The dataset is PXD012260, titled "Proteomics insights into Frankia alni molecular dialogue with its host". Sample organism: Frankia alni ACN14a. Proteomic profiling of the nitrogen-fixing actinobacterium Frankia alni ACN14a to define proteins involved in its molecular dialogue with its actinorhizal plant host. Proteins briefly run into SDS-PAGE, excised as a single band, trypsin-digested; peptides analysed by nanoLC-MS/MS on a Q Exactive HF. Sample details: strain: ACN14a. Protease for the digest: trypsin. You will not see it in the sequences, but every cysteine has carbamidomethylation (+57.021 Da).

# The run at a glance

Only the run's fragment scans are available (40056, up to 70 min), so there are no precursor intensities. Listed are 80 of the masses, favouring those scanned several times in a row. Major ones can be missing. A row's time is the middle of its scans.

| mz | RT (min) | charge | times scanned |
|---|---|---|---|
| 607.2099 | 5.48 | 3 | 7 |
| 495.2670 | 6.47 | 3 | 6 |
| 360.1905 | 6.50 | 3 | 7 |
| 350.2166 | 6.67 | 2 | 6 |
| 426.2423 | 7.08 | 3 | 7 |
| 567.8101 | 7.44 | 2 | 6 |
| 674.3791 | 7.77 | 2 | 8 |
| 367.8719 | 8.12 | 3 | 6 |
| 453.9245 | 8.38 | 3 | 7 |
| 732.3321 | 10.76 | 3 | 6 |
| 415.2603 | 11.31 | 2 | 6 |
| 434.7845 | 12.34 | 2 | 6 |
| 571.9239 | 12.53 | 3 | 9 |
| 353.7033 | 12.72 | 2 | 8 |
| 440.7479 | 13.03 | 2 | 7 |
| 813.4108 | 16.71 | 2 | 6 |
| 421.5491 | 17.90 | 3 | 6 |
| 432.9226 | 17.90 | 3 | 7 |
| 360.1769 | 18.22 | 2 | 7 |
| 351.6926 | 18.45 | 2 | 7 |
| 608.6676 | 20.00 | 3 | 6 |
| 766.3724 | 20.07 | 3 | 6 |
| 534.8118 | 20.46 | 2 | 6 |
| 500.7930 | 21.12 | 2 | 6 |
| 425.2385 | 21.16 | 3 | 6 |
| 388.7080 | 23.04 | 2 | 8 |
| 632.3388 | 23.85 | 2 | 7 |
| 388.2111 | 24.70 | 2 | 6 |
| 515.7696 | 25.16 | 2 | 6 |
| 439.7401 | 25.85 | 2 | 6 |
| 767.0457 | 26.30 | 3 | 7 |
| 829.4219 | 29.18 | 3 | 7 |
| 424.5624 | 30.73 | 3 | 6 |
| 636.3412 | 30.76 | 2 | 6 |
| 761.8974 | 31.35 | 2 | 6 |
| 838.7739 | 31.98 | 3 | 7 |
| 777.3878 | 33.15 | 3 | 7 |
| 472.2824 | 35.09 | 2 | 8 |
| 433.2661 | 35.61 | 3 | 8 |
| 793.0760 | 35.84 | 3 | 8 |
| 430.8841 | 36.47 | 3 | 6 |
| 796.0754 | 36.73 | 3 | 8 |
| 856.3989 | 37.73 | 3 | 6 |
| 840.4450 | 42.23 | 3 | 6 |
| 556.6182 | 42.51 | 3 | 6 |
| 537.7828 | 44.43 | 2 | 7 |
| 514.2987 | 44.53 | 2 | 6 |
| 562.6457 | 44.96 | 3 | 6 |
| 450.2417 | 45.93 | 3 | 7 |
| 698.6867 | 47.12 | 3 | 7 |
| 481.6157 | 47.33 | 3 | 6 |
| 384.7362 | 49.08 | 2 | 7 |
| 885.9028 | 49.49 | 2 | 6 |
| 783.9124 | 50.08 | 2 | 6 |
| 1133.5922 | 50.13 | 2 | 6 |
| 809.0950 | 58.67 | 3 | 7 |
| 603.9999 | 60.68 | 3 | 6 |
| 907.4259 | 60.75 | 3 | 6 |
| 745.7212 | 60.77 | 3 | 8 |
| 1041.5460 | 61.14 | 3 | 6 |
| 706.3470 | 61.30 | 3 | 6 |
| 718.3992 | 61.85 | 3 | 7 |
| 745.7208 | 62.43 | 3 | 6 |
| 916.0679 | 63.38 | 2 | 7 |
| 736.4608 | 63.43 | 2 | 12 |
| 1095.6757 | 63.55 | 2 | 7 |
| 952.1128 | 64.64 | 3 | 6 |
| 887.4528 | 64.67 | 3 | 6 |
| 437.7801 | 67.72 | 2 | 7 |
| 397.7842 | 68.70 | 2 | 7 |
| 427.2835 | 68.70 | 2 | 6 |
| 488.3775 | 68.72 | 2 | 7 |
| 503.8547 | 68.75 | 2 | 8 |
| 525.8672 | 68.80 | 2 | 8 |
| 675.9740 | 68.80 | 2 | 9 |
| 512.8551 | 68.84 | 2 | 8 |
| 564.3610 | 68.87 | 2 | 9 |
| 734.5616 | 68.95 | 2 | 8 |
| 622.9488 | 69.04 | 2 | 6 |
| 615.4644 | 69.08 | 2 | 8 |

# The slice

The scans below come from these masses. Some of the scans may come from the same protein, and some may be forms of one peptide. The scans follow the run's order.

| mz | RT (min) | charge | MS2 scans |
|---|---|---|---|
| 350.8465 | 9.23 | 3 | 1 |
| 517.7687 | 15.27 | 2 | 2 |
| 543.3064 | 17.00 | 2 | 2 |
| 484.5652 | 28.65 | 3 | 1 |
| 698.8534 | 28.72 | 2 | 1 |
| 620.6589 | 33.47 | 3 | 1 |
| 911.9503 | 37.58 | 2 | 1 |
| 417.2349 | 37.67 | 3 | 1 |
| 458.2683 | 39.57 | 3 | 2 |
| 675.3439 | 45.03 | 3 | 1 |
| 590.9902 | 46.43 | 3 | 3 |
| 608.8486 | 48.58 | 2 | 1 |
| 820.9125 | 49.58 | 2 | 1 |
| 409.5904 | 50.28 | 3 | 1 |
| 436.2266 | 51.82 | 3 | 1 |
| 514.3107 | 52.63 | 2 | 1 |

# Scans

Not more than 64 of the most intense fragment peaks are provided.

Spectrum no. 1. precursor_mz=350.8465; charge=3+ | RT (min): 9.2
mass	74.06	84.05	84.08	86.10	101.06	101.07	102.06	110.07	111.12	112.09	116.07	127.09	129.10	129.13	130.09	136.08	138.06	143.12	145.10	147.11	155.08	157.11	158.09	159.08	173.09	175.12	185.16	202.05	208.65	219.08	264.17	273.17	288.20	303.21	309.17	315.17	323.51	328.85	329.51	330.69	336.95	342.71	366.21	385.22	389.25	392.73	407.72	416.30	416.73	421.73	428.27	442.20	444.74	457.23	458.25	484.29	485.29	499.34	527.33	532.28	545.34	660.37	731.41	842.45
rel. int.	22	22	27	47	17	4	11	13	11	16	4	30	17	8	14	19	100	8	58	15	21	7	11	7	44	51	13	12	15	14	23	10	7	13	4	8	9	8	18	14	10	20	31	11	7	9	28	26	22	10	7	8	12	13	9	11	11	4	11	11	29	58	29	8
Labelled peaks: 147.11: y1; 74.06: y1 2+; 303.21: y2; 416.30: y3; 208.65: y3 2+; 545.34: y4; 273.17: y4 2+; 660.37: y5; 330.69: y5 2+; 731.41: y6; 366.21: y6 2+; 416.73: y7 2+; 219.08: b2; 129.10: y1-H2O; 130.09: y1-NH3; 527.33: y4-H2O; 264.17: y4-H2O 2+; 407.72: y7-H2O 2+; 155.08: b2-CH4SO; 442.20: b5-CH4SO; 329.51: prec-CH4SO 3+; 84.05: immonium E-H2O; 84.08: immonium K-NH3; 86.10: immonium L/I; 102.06: immonium E; 112.09: immonium R-NH3
ID: AM[Oxidation]TADEIRK
Estimated confidence: very high, 99%
Could also be: n/a

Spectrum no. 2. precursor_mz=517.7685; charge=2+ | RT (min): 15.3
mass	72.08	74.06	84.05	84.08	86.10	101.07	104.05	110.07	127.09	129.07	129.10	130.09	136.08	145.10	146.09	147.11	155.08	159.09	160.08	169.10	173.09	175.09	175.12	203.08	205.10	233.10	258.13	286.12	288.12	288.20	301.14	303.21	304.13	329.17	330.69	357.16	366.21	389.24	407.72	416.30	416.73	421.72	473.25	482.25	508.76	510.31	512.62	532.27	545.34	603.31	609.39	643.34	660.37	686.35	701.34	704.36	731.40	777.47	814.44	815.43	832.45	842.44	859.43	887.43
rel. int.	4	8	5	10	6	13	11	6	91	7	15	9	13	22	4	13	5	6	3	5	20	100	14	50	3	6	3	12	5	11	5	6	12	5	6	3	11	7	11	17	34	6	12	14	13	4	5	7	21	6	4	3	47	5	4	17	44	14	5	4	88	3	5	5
Compared with scan 1, this peptide measures about 16.00 Da lighter. Recurring here: scan 1's y2, y3, y4, y5, y5 2+, y6, y6 2+ and y7 2+. Moved by the same mass: that scan's b2 to 203.08.
Labelled peaks: 147.11: y1; 303.21: y2; 416.30: y3; 545.34: y4; 660.37: y5; 330.69: y5 2+; 731.40: y6; 366.21: y6 2+; 832.45: y7; 416.73: y7 2+; 482.25: y8 2+; 203.08: b2; 304.13: b3; 129.10: y1-H2O; 130.09: y1-NH3; 643.34: y5-NH3; 814.44: y7-H2O; 815.43: y7-NH3; 407.72: y7-H2O 2+; 473.25: y8-H2O 2+; 286.12: b3-H2O; 357.16: b4-H2O; 175.09: a2; 508.76: prec-H2O 2+; 145.10: internal-TA-CO; 155.08: internal-TA-H2O; 173.09: internal-TA; 205.10: internal-MT-CO; 233.10: internal-MT; 288.12: internal-TAD; 74.06: immonium T; 84.05: immonium E-H2O; 84.08: immonium K-NH3; 86.10: immonium L/I; 104.05: immonium M
ID: AMTADEIRK
Estimated confidence: very high, 99%
Could also be: n/a

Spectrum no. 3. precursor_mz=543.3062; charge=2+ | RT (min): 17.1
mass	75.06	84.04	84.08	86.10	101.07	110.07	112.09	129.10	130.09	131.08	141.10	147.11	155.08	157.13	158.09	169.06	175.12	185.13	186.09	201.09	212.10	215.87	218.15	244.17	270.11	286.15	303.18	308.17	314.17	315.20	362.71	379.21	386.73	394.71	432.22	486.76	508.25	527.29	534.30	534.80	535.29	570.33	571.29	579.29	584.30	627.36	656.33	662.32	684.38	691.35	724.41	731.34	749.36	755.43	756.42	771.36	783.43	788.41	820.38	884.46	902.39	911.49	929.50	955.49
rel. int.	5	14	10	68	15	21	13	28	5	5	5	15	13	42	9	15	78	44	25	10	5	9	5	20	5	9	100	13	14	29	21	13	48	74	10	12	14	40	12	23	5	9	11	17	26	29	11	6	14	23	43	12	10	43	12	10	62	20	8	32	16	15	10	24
Labelled peaks: 175.12: y1; 303.18: y2; 432.22: y3; 386.73: y6 2+; 486.76: y8 2+; 185.13: b2; 314.17: b3; 783.43: b7; 911.49: b8; 158.09: y1-NH3; 286.15: y2-NH3; 571.29: y4-NH3; 684.38: y5-NH3; 755.43: y6-NH3; 884.46: y7-NH3; 955.49: y8-NH3; 157.13: a2; 534.30: prec-H2O 2+; 534.80: prec-NH3 2+; 201.09: internal-AE; 527.29: internal-LREQ; 84.04: immonium E-H2O; 86.10: immonium L/I; 101.07: immonium Q; 112.09: immonium R-NH3
ID: LAEALREQR
Estimated confidence: very high, 99%
Could also be: n/a

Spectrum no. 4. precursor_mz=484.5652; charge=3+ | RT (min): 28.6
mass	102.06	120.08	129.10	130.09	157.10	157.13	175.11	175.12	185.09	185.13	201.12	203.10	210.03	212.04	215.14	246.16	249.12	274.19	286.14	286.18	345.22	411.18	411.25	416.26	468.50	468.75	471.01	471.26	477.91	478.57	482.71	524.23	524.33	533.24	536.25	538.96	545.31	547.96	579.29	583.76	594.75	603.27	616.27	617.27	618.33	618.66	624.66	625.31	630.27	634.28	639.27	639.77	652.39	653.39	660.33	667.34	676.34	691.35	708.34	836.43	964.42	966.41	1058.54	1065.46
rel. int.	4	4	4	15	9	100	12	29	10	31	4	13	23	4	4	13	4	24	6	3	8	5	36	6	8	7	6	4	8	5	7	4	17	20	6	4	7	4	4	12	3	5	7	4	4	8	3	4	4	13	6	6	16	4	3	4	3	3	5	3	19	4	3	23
Labelled peaks: none made
ID: no confident match

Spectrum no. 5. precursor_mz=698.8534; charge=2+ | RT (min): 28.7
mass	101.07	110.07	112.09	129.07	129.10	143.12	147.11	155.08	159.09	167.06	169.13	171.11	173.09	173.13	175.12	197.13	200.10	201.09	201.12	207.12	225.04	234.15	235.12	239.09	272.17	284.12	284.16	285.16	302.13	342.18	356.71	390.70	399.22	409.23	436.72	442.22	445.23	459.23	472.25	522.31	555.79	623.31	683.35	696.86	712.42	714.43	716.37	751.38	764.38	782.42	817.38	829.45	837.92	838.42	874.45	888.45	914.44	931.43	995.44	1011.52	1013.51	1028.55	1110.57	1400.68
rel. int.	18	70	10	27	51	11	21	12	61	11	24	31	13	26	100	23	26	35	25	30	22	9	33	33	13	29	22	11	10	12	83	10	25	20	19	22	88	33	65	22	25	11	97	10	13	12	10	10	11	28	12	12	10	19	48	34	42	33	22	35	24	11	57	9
Labelled peaks: 175.12: y1; 409.23: y3; 522.31: y4; 751.38: y6; 914.44: y7; 1013.51: y8; 1110.57: y9; 555.79: y9 2+; 129.07: b2; 200.10: b3; 101.07: a2; 284.16: internal-SPV; 110.07: immonium H; 112.09: immonium R-NH3
ID: GAASPVYNDLPHR
Estimated confidence: very high, 99%
Could also be: n/a

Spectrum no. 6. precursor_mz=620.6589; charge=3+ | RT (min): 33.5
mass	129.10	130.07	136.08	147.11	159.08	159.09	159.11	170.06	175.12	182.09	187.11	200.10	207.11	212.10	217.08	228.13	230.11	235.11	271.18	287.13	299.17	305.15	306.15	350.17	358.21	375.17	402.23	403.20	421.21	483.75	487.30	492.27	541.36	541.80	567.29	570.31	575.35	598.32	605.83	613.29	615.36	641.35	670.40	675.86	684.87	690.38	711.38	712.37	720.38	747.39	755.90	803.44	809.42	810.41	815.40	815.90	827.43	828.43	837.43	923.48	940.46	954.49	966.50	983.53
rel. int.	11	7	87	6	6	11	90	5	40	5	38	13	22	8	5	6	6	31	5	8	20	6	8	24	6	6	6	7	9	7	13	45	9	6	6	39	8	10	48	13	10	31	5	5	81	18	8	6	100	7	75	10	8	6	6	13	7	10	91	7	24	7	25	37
Labelled peaks: 175.12: y1; 541.36: y4; 670.40: y5; 983.53: y8; 492.27: y8 2+; 541.80: y9 2+; 570.31: y10 2+; 605.83: y11 2+; 641.35: y12 2+; 684.87: y13 2+; 720.38: y14 2+; 755.90: y15 2+; 837.43: y16 2+; 187.11: b2; 350.17: b3; 421.21: b4; 966.50: y8-NH3; 483.75: y8-NH3 2+; 675.86: y13-H2O 2+; 711.38: y14-H2O 2+; 747.39: y15-NH3 2+; 828.43: y16-H2O 2+; 403.20: b4-H2O; 159.11: a2; 159.08: internal-AS; 200.10: internal-AAG; 207.11: internal-YA-CO; 212.10: internal-AAS-H2O; 217.08: internal-SE; 228.13: internal-AGV; 230.11: internal-AAS; 235.11: internal-YA; 287.13: internal-SAAG; 299.17: internal-AAGV; 306.15: internal-YAA; 136.08: immonium Y
ID: SVYAASAAGVPSEELPRR
Estimated confidence: very high, 99%
Could also be: n/a

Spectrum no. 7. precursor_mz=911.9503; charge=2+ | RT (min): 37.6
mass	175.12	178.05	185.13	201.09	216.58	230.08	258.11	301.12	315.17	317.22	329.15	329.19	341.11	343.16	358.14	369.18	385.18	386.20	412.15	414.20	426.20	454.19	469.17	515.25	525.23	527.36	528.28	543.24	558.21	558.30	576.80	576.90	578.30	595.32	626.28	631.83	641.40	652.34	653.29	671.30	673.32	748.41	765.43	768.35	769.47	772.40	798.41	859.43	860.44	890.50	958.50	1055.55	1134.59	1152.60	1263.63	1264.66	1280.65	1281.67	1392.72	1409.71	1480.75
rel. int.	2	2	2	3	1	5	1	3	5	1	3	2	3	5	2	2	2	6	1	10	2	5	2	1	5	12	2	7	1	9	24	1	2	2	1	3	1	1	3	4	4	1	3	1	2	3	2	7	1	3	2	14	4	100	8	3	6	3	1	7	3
Labelled peaks: 175.12: y1; 329.19: y3; 558.30: y6; 673.32: y7; 772.40: y8; 859.43: y9; 958.50: y10; 1055.55: y11; 528.28: y11 2+; 1152.60: y12; 576.80: y12 2+; 1280.65: y13; 1409.71: y14; 1480.75: y15; 230.08: b3; 343.16: b4; 414.20: b5; 543.24: b6; 671.30: b7; 768.35: b8; 1134.59: y12-H2O; 1263.63: y13-NH3; 631.83: y13-H2O 2+; 525.23: b6-H2O; 653.29: b7-H2O; 315.17: a4; 386.20: a5; 515.25: a6; 185.13: internal-LA; 201.09: internal-AE; 258.11: internal-EQ; 329.15: internal-AEQ; 426.20: internal-AEQP
ID: GGDLAEQPPVSVDSAAGPR
Estimated confidence: very high, 99%
Could also be: n/a

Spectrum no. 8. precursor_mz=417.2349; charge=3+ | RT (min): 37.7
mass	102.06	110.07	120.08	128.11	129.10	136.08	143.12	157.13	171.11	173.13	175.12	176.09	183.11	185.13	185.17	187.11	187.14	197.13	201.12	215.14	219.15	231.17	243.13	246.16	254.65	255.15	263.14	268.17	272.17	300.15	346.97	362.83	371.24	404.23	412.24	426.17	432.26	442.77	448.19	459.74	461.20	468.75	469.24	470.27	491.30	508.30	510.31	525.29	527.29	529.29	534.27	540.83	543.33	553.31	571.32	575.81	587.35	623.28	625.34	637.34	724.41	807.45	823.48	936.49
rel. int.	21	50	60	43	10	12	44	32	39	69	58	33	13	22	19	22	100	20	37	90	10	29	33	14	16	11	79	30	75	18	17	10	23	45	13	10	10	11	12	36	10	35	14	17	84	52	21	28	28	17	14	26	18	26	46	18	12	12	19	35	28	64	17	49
Labelled peaks: 175.12: y1; 272.17: y2; 371.24: y3; 508.30: y4; 254.65: y4 2+; 637.34: y5; 807.45: y7; 404.23: y7 2+; 936.49: y8; 468.75: y8 2+; 525.29: y9 2+; 575.81: y10 2+; 201.12: b2; 255.15: y2-NH3; 459.74: y8-H2O 2+; 183.11: b2-H2O; 529.29: b10-H2O 2+; 173.13: a2; 300.15: internal-LEG; 102.06: immonium E; 110.07: immonium H
ID: VTLEGLEHVPR
Estimated confidence: very high, 99%
Could also be: n/a

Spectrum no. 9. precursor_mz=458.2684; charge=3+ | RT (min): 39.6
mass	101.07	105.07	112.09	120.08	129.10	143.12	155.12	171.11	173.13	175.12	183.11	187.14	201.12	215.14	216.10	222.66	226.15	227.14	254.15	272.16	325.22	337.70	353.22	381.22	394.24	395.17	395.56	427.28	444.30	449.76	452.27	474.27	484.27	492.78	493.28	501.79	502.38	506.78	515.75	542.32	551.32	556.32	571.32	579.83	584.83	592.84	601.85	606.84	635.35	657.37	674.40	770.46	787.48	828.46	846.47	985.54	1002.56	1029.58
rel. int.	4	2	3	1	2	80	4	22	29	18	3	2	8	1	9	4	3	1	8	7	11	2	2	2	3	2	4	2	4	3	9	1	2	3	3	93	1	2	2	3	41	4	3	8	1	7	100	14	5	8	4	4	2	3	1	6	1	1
Labelled peaks: 175.12: y1; 444.30: y3; 222.66: y3 2+; 674.40: y5; 337.70: y5 2+; 787.48: y6; 394.24: y6 2+; 1002.56: y8; 501.79: y8 2+; 551.32: y9 2+; 601.85: y10 2+; 171.11: b2; 272.16: b3; 427.28: y3-NH3; 556.32: y4-NH3; 657.37: y5-NH3; 770.46: y6-NH3; 449.76: y7-NH3 2+; 985.54: y8-NH3; 492.78: y8-H2O 2+; 493.28: y8-NH3 2+; 542.32: y9-H2O 2+; 592.84: y10-H2O 2+; 254.15: b3-H2O; 353.22: b4-H2O; 143.12: a2; 452.27: prec-H2O 3+; 173.13: internal-TV-CO; 183.11: internal-TV-H2O; 187.14: internal-LT-CO; 201.12: internal-TV; 215.14: internal-LT; 216.10: internal-SQ; 101.07: immonium Q; 112.09: immonium R-NH3
ID: GLTVSQLTELRR
Estimated confidence: very high, 99%
Could also be: n/a

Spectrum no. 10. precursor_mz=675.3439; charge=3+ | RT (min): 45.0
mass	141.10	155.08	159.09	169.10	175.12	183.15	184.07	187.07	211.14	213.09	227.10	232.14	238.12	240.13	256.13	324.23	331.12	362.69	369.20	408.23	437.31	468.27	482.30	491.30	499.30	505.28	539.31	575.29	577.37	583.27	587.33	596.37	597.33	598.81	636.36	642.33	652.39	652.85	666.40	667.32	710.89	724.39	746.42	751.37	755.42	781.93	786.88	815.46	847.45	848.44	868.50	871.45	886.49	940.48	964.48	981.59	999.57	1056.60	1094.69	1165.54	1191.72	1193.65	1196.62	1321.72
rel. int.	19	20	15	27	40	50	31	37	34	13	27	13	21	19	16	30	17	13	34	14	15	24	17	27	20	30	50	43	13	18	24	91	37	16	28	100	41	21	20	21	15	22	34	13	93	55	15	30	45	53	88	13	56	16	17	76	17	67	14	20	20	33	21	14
Labelled peaks: 175.12: y1; 232.14: y2; 369.20: y3; 468.27: y4; 539.31: y5; 652.39: y6; 815.46: y7; 408.23: y7 2+; 886.49: y8; 999.57: y9; 1056.60: y10; 1193.65: y11; 597.33: y11 2+; 1321.72: y12; 710.89: y13 2+; 746.42: y14 2+; 781.93: y15 2+; 847.45: y16 2+; 940.48: y18 2+; 331.12: b4; 652.85: y12-NH3 2+; 184.07: b3-H2O
ID: GSGEMAAVQHGIAYLAVHGR
Estimated confidence: very high, 99%
Could also be: n/a

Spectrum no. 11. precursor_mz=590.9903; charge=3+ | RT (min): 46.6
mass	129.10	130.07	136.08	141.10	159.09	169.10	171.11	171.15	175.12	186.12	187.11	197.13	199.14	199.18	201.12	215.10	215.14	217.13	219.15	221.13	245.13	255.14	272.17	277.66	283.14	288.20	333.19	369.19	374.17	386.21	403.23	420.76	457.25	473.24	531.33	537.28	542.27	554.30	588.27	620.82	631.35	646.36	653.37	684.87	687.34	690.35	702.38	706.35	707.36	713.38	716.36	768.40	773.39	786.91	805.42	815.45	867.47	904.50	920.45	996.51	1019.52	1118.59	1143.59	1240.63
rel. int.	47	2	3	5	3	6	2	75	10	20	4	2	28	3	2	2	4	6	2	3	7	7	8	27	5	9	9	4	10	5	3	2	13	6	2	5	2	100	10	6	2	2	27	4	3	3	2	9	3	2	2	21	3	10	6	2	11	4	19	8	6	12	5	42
Labelled peaks: 175.12: y1; 272.17: y2; 386.21: y3; 457.25: y4; 554.30: y5; 277.66: y5 2+; 653.37: y6; 768.40: y7; 867.47: y8; 996.51: y9; 1143.59: y10; 1240.63: y11; 620.82: y11 2+; 684.87: y12 2+; 713.38: y13 2+; 786.91: y14 2+; 199.14: b2; 403.23: b4; 531.33: b5; 904.50: b8; 1118.59: b10; 255.14: y2-NH3; 369.19: y3-NH3; 537.28: y5-NH3; 171.15: a2; 141.10: internal-PA-CO; 169.10: internal-PA; 186.12: internal-GK; 187.11: internal-VD-CO; 197.13: internal-VP; 215.10: internal-VD; 217.13: internal-PF-CO; 245.13: internal-PF; 283.14: internal-PAN; 333.19: internal-FGK; 374.17: internal-PFE; 473.24: internal-PFEV; 588.27: internal-PFEVD
ID: VVFGKPFEVDVPANPR
Estimated confidence: very high, 99%
Could also be: n/a

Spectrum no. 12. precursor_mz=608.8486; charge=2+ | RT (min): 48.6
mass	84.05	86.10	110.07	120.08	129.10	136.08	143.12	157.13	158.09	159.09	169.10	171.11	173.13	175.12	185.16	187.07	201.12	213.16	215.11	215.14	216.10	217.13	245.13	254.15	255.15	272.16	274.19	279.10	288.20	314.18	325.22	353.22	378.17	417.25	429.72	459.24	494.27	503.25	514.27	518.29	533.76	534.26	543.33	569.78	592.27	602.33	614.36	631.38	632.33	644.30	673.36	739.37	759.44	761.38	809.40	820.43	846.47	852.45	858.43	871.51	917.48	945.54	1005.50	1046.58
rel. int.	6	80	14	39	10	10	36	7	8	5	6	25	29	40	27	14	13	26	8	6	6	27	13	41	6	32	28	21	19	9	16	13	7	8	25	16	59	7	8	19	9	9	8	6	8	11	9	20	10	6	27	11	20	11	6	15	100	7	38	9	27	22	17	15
Against scan 9, this peptide measures about 156.10 Da lighter. Recurring here: that scan's b2, b3 and y1. Moved by the same mass: that scan's y3 to 288.20 (y2 here), y5 to 518.29 (y4 here), y6 to 631.38 (y5 here), y8 to 846.47 (y7 here).
Labelled peaks: 175.12: y1; 288.20: y2; 417.25: y3; 518.29: y4; 631.38: y5; 759.44: y6; 846.47: y7; 945.54: y8; 1046.58: y9; 171.11: b2; 272.16: b3; 158.09: y1-NH3; 254.15: b3-H2O; 353.22: b4-H2O; 143.12: a2; 173.13: internal-TV-CO; 201.12: internal-TV; 215.14: internal-LT; 216.10: internal-SQ; 84.05: immonium E-H2O; 86.10: immonium L/I
ID: GLTVSQLTELR
Estimated confidence: very high, 99%
Could also be: n/a

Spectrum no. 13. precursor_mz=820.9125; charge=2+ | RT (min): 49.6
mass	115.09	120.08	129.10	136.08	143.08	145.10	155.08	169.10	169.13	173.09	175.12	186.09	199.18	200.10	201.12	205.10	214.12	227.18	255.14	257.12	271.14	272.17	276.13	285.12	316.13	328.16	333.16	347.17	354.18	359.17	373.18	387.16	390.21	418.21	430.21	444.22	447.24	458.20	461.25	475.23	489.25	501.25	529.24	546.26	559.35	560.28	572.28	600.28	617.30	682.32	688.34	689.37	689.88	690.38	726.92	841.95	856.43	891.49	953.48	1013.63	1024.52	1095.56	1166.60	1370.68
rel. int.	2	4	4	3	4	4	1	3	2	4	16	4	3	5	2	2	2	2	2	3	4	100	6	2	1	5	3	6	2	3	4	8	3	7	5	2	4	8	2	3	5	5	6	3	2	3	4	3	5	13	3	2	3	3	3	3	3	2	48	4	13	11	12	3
Labelled peaks: 175.12: y1; 272.17: y2; 856.43: y7; 953.48: y8; 1024.52: y9; 1095.56: y10; 1166.60: y11; 1370.68: y13; 143.08: b2; 271.14: b3; 328.16: b4; 475.23: b5; 546.26: b6; 617.30: b7; 688.34: b8; 255.14: y2-NH3; 458.20: b5-NH3; 529.24: b6-NH3; 600.28: b7-NH3; 115.09: a2; 447.24: a5; 169.10: internal-AP; 186.09: internal-QG; 200.10: internal-AQ; 205.10: internal-GF; 214.12: internal-AAA; 257.12: internal-AQG; 276.13: internal-GFA; 333.16: internal-QGF; 347.17: internal-GFAA; 682.32: internal-PPSVWD; 120.08: immonium F
ID: AAQGFAAAPPSVWDPR
Estimated confidence: very high, 99%
Could also be: n/a

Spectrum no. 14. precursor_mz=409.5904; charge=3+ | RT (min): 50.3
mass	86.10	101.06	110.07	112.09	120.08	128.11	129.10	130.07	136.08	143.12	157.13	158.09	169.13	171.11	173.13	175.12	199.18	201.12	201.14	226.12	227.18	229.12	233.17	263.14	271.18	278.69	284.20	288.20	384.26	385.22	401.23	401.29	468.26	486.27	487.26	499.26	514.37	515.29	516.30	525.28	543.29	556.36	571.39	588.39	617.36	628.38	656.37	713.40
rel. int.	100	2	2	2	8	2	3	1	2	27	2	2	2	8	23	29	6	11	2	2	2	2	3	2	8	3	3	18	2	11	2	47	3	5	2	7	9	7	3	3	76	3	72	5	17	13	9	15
Labelled peaks: 175.12: y1; 288.20: y2; 401.29: y3; 514.37: y4; 571.39: y5; 385.22: b3; 486.27: b4; 543.29: b5; 656.37: b6; 713.40: b7; 158.09: y1-NH3; 271.18: y2-NH3; 384.26: y3-NH3; 468.26: b4-H2O; 525.28: b5-H2O; 263.14: b5-H2O 2+; 515.29: a5; 628.38: a6; 143.12: internal-GI-CO; 171.11: internal-GI; 199.18: internal-LL-CO; 201.12: internal-LD-CO; 227.18: internal-LL; 229.12: internal-LD; 284.20: internal-IGL; 86.10: immonium L/I; 112.09: immonium R-NH3
ID: RLDTGIGLLLR
Estimated confidence: very high, 99%
Could also be: n/a

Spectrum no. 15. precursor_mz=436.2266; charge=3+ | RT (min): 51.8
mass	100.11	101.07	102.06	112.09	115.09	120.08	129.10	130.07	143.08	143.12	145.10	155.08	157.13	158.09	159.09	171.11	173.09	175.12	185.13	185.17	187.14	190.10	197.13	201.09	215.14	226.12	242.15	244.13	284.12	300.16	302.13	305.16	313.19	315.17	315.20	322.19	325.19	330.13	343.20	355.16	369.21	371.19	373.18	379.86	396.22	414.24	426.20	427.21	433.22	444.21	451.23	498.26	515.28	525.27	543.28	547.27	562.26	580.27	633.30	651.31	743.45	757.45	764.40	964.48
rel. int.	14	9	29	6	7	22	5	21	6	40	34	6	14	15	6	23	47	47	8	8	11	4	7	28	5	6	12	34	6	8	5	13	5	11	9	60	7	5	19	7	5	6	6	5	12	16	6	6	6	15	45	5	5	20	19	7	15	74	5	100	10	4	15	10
Labelled peaks: 175.12: y1; 322.19: y2; 451.23: y3; 226.12: y3 2+; 580.27: y4; 651.31: y5; 764.40: y6; 964.48: y8; 173.09: b2; 244.13: b3; 343.20: b4; 414.24: b5; 543.28: b6; 158.09: y1-NH3; 305.16: y2-NH3; 433.22: y3-H2O; 562.26: y4-H2O; 633.30: y5-H2O; 155.08: b2-H2O; 325.19: b4-H2O; 396.22: b5-H2O; 525.27: b6-H2O; 145.10: a2; 315.20: a4; 515.28: a6; 115.09: internal-AA-CO; 143.08: internal-AA; 143.12: internal-AV-CO; 157.13: internal-IA-CO; 171.11: internal-AV; 185.13: internal-IA; 201.09: internal-AE; 242.15: internal-AAV; 300.16: internal-VAE; 313.19: internal-AAVA; 330.13: internal-AEE; 371.19: internal-AVAE; 102.06: immonium E; 112.09: immonium R-NH3; 120.08: immonium F
ID: TAAVAEIAEEFR
Estimated confidence: very high, 99%
Could also be: n/a

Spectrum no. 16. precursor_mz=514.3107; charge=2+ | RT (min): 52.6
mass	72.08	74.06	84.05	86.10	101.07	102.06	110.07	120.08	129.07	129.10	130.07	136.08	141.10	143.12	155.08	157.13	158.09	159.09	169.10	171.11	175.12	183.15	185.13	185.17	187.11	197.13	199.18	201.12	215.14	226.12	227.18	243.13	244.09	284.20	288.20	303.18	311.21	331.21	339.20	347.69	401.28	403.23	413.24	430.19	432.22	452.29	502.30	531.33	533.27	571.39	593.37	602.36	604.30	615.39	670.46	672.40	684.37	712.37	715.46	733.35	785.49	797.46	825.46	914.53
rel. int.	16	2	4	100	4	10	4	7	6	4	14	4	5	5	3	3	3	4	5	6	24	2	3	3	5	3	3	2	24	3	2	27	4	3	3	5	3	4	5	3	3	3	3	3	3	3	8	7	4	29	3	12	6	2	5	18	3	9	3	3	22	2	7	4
Labelled peaks: 175.12: y1; 403.23: y3; 502.30: y4; 615.39: y5; 672.40: y6; 785.49: y7; 914.53: y8; 243.13: b2; 413.24: b4; 158.09: y1-NH3; 215.14: a2; 284.20: internal-IGI; 72.08: immonium V; 84.05: immonium E-H2O; 86.10: immonium L/I; 102.06: immonium E
ID: IEIGIVLDR
Estimated confidence: very high, 99%
Could also be: n/a
Likely co-fragmented peptide: IGPAIIELEATEQR (3+), giving 171.11: b2; 303.18: y2; 339.20: b4; 432.22: y3; 452.29: b5; 533.27: y4; 604.30: y5; 733.35: y6

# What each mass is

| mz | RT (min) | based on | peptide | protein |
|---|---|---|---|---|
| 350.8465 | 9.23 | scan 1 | AM[Oxidation]TADEIRK | rplJ |
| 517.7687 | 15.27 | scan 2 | AMTADEIRK | rplJ |
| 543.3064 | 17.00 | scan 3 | LAEALREQR | rplJ |
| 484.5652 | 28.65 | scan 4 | not assigned | - |
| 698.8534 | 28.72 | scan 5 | GAASPVYNDLPHR | Transferase (Partial match) (Q0RNI5) |
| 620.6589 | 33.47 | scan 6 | SVYAASAAGVPSEELPRR | Aminocarboxymuconate-semialdehyde decarboxylase (Q0RTX4) |
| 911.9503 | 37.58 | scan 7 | GGDLAEQPPVSVDSAAGPR | TetR-type transcriptional regulator (Q0RQS8) |
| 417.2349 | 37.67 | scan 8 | VTLEGLEHVPR | Transferase (Partial match) (Q0RNI5) |
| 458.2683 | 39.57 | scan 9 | GLTVSQLTELRR | rplJ |
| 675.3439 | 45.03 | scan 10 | GSGEMAAVQHGIAYLAVHGR | Transferase (Partial match) (Q0RNI5) |
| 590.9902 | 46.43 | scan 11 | VVFGKPFEVDVPANPR | Transferase (Partial match) (Q0RNI5) |
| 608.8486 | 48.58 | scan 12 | GLTVSQLTELR | rplJ |
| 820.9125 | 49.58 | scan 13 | AAQGFAAAPPSVWDPR | Aminocarboxymuconate-semialdehyde decarboxylase (Q0RTX4) |
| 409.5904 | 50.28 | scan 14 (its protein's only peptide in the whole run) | RLDTGIGLLLR | TetR-family transcriptional regulator (Q0RTL8) (rests on one peptide) |
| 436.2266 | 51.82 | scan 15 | TAAVAEIAEEFR | rplJ |
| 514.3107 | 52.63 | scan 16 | IEIGIVLDR | TetR-type transcriptional regulator (Q0RQS8) |

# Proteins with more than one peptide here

- Scans 1, 2, 3, 9, 12 and 15: 5 peptides of Large ribosomal subunit protein uL10 (rplJ, Q0RRT3). These scans cover residues 7-18, 30-41, 114-122 and 161-169 of its 194 residues.
- Scans 5, 8, 10 and 11: 4 peptides of Transferase (Partial match) (FRAAL2254, Q0RNI5). These scans cover residues 53-65, 82-92, 176-195 and 225-240 of its 272 residues.
- Scans 6 and 13: 2 peptides of Aminocarboxymuconate-semialdehyde decarboxylase (FRAAL0296, Q0RTX4). These scans cover residues 54-87 of its 391 residues.
- Scans 7 and 16: 2 peptides of TetR-type transcriptional regulator (FRAAL1437, Q0RQS8). These scans cover residues 187-195 and 203-221 of its 224 residues.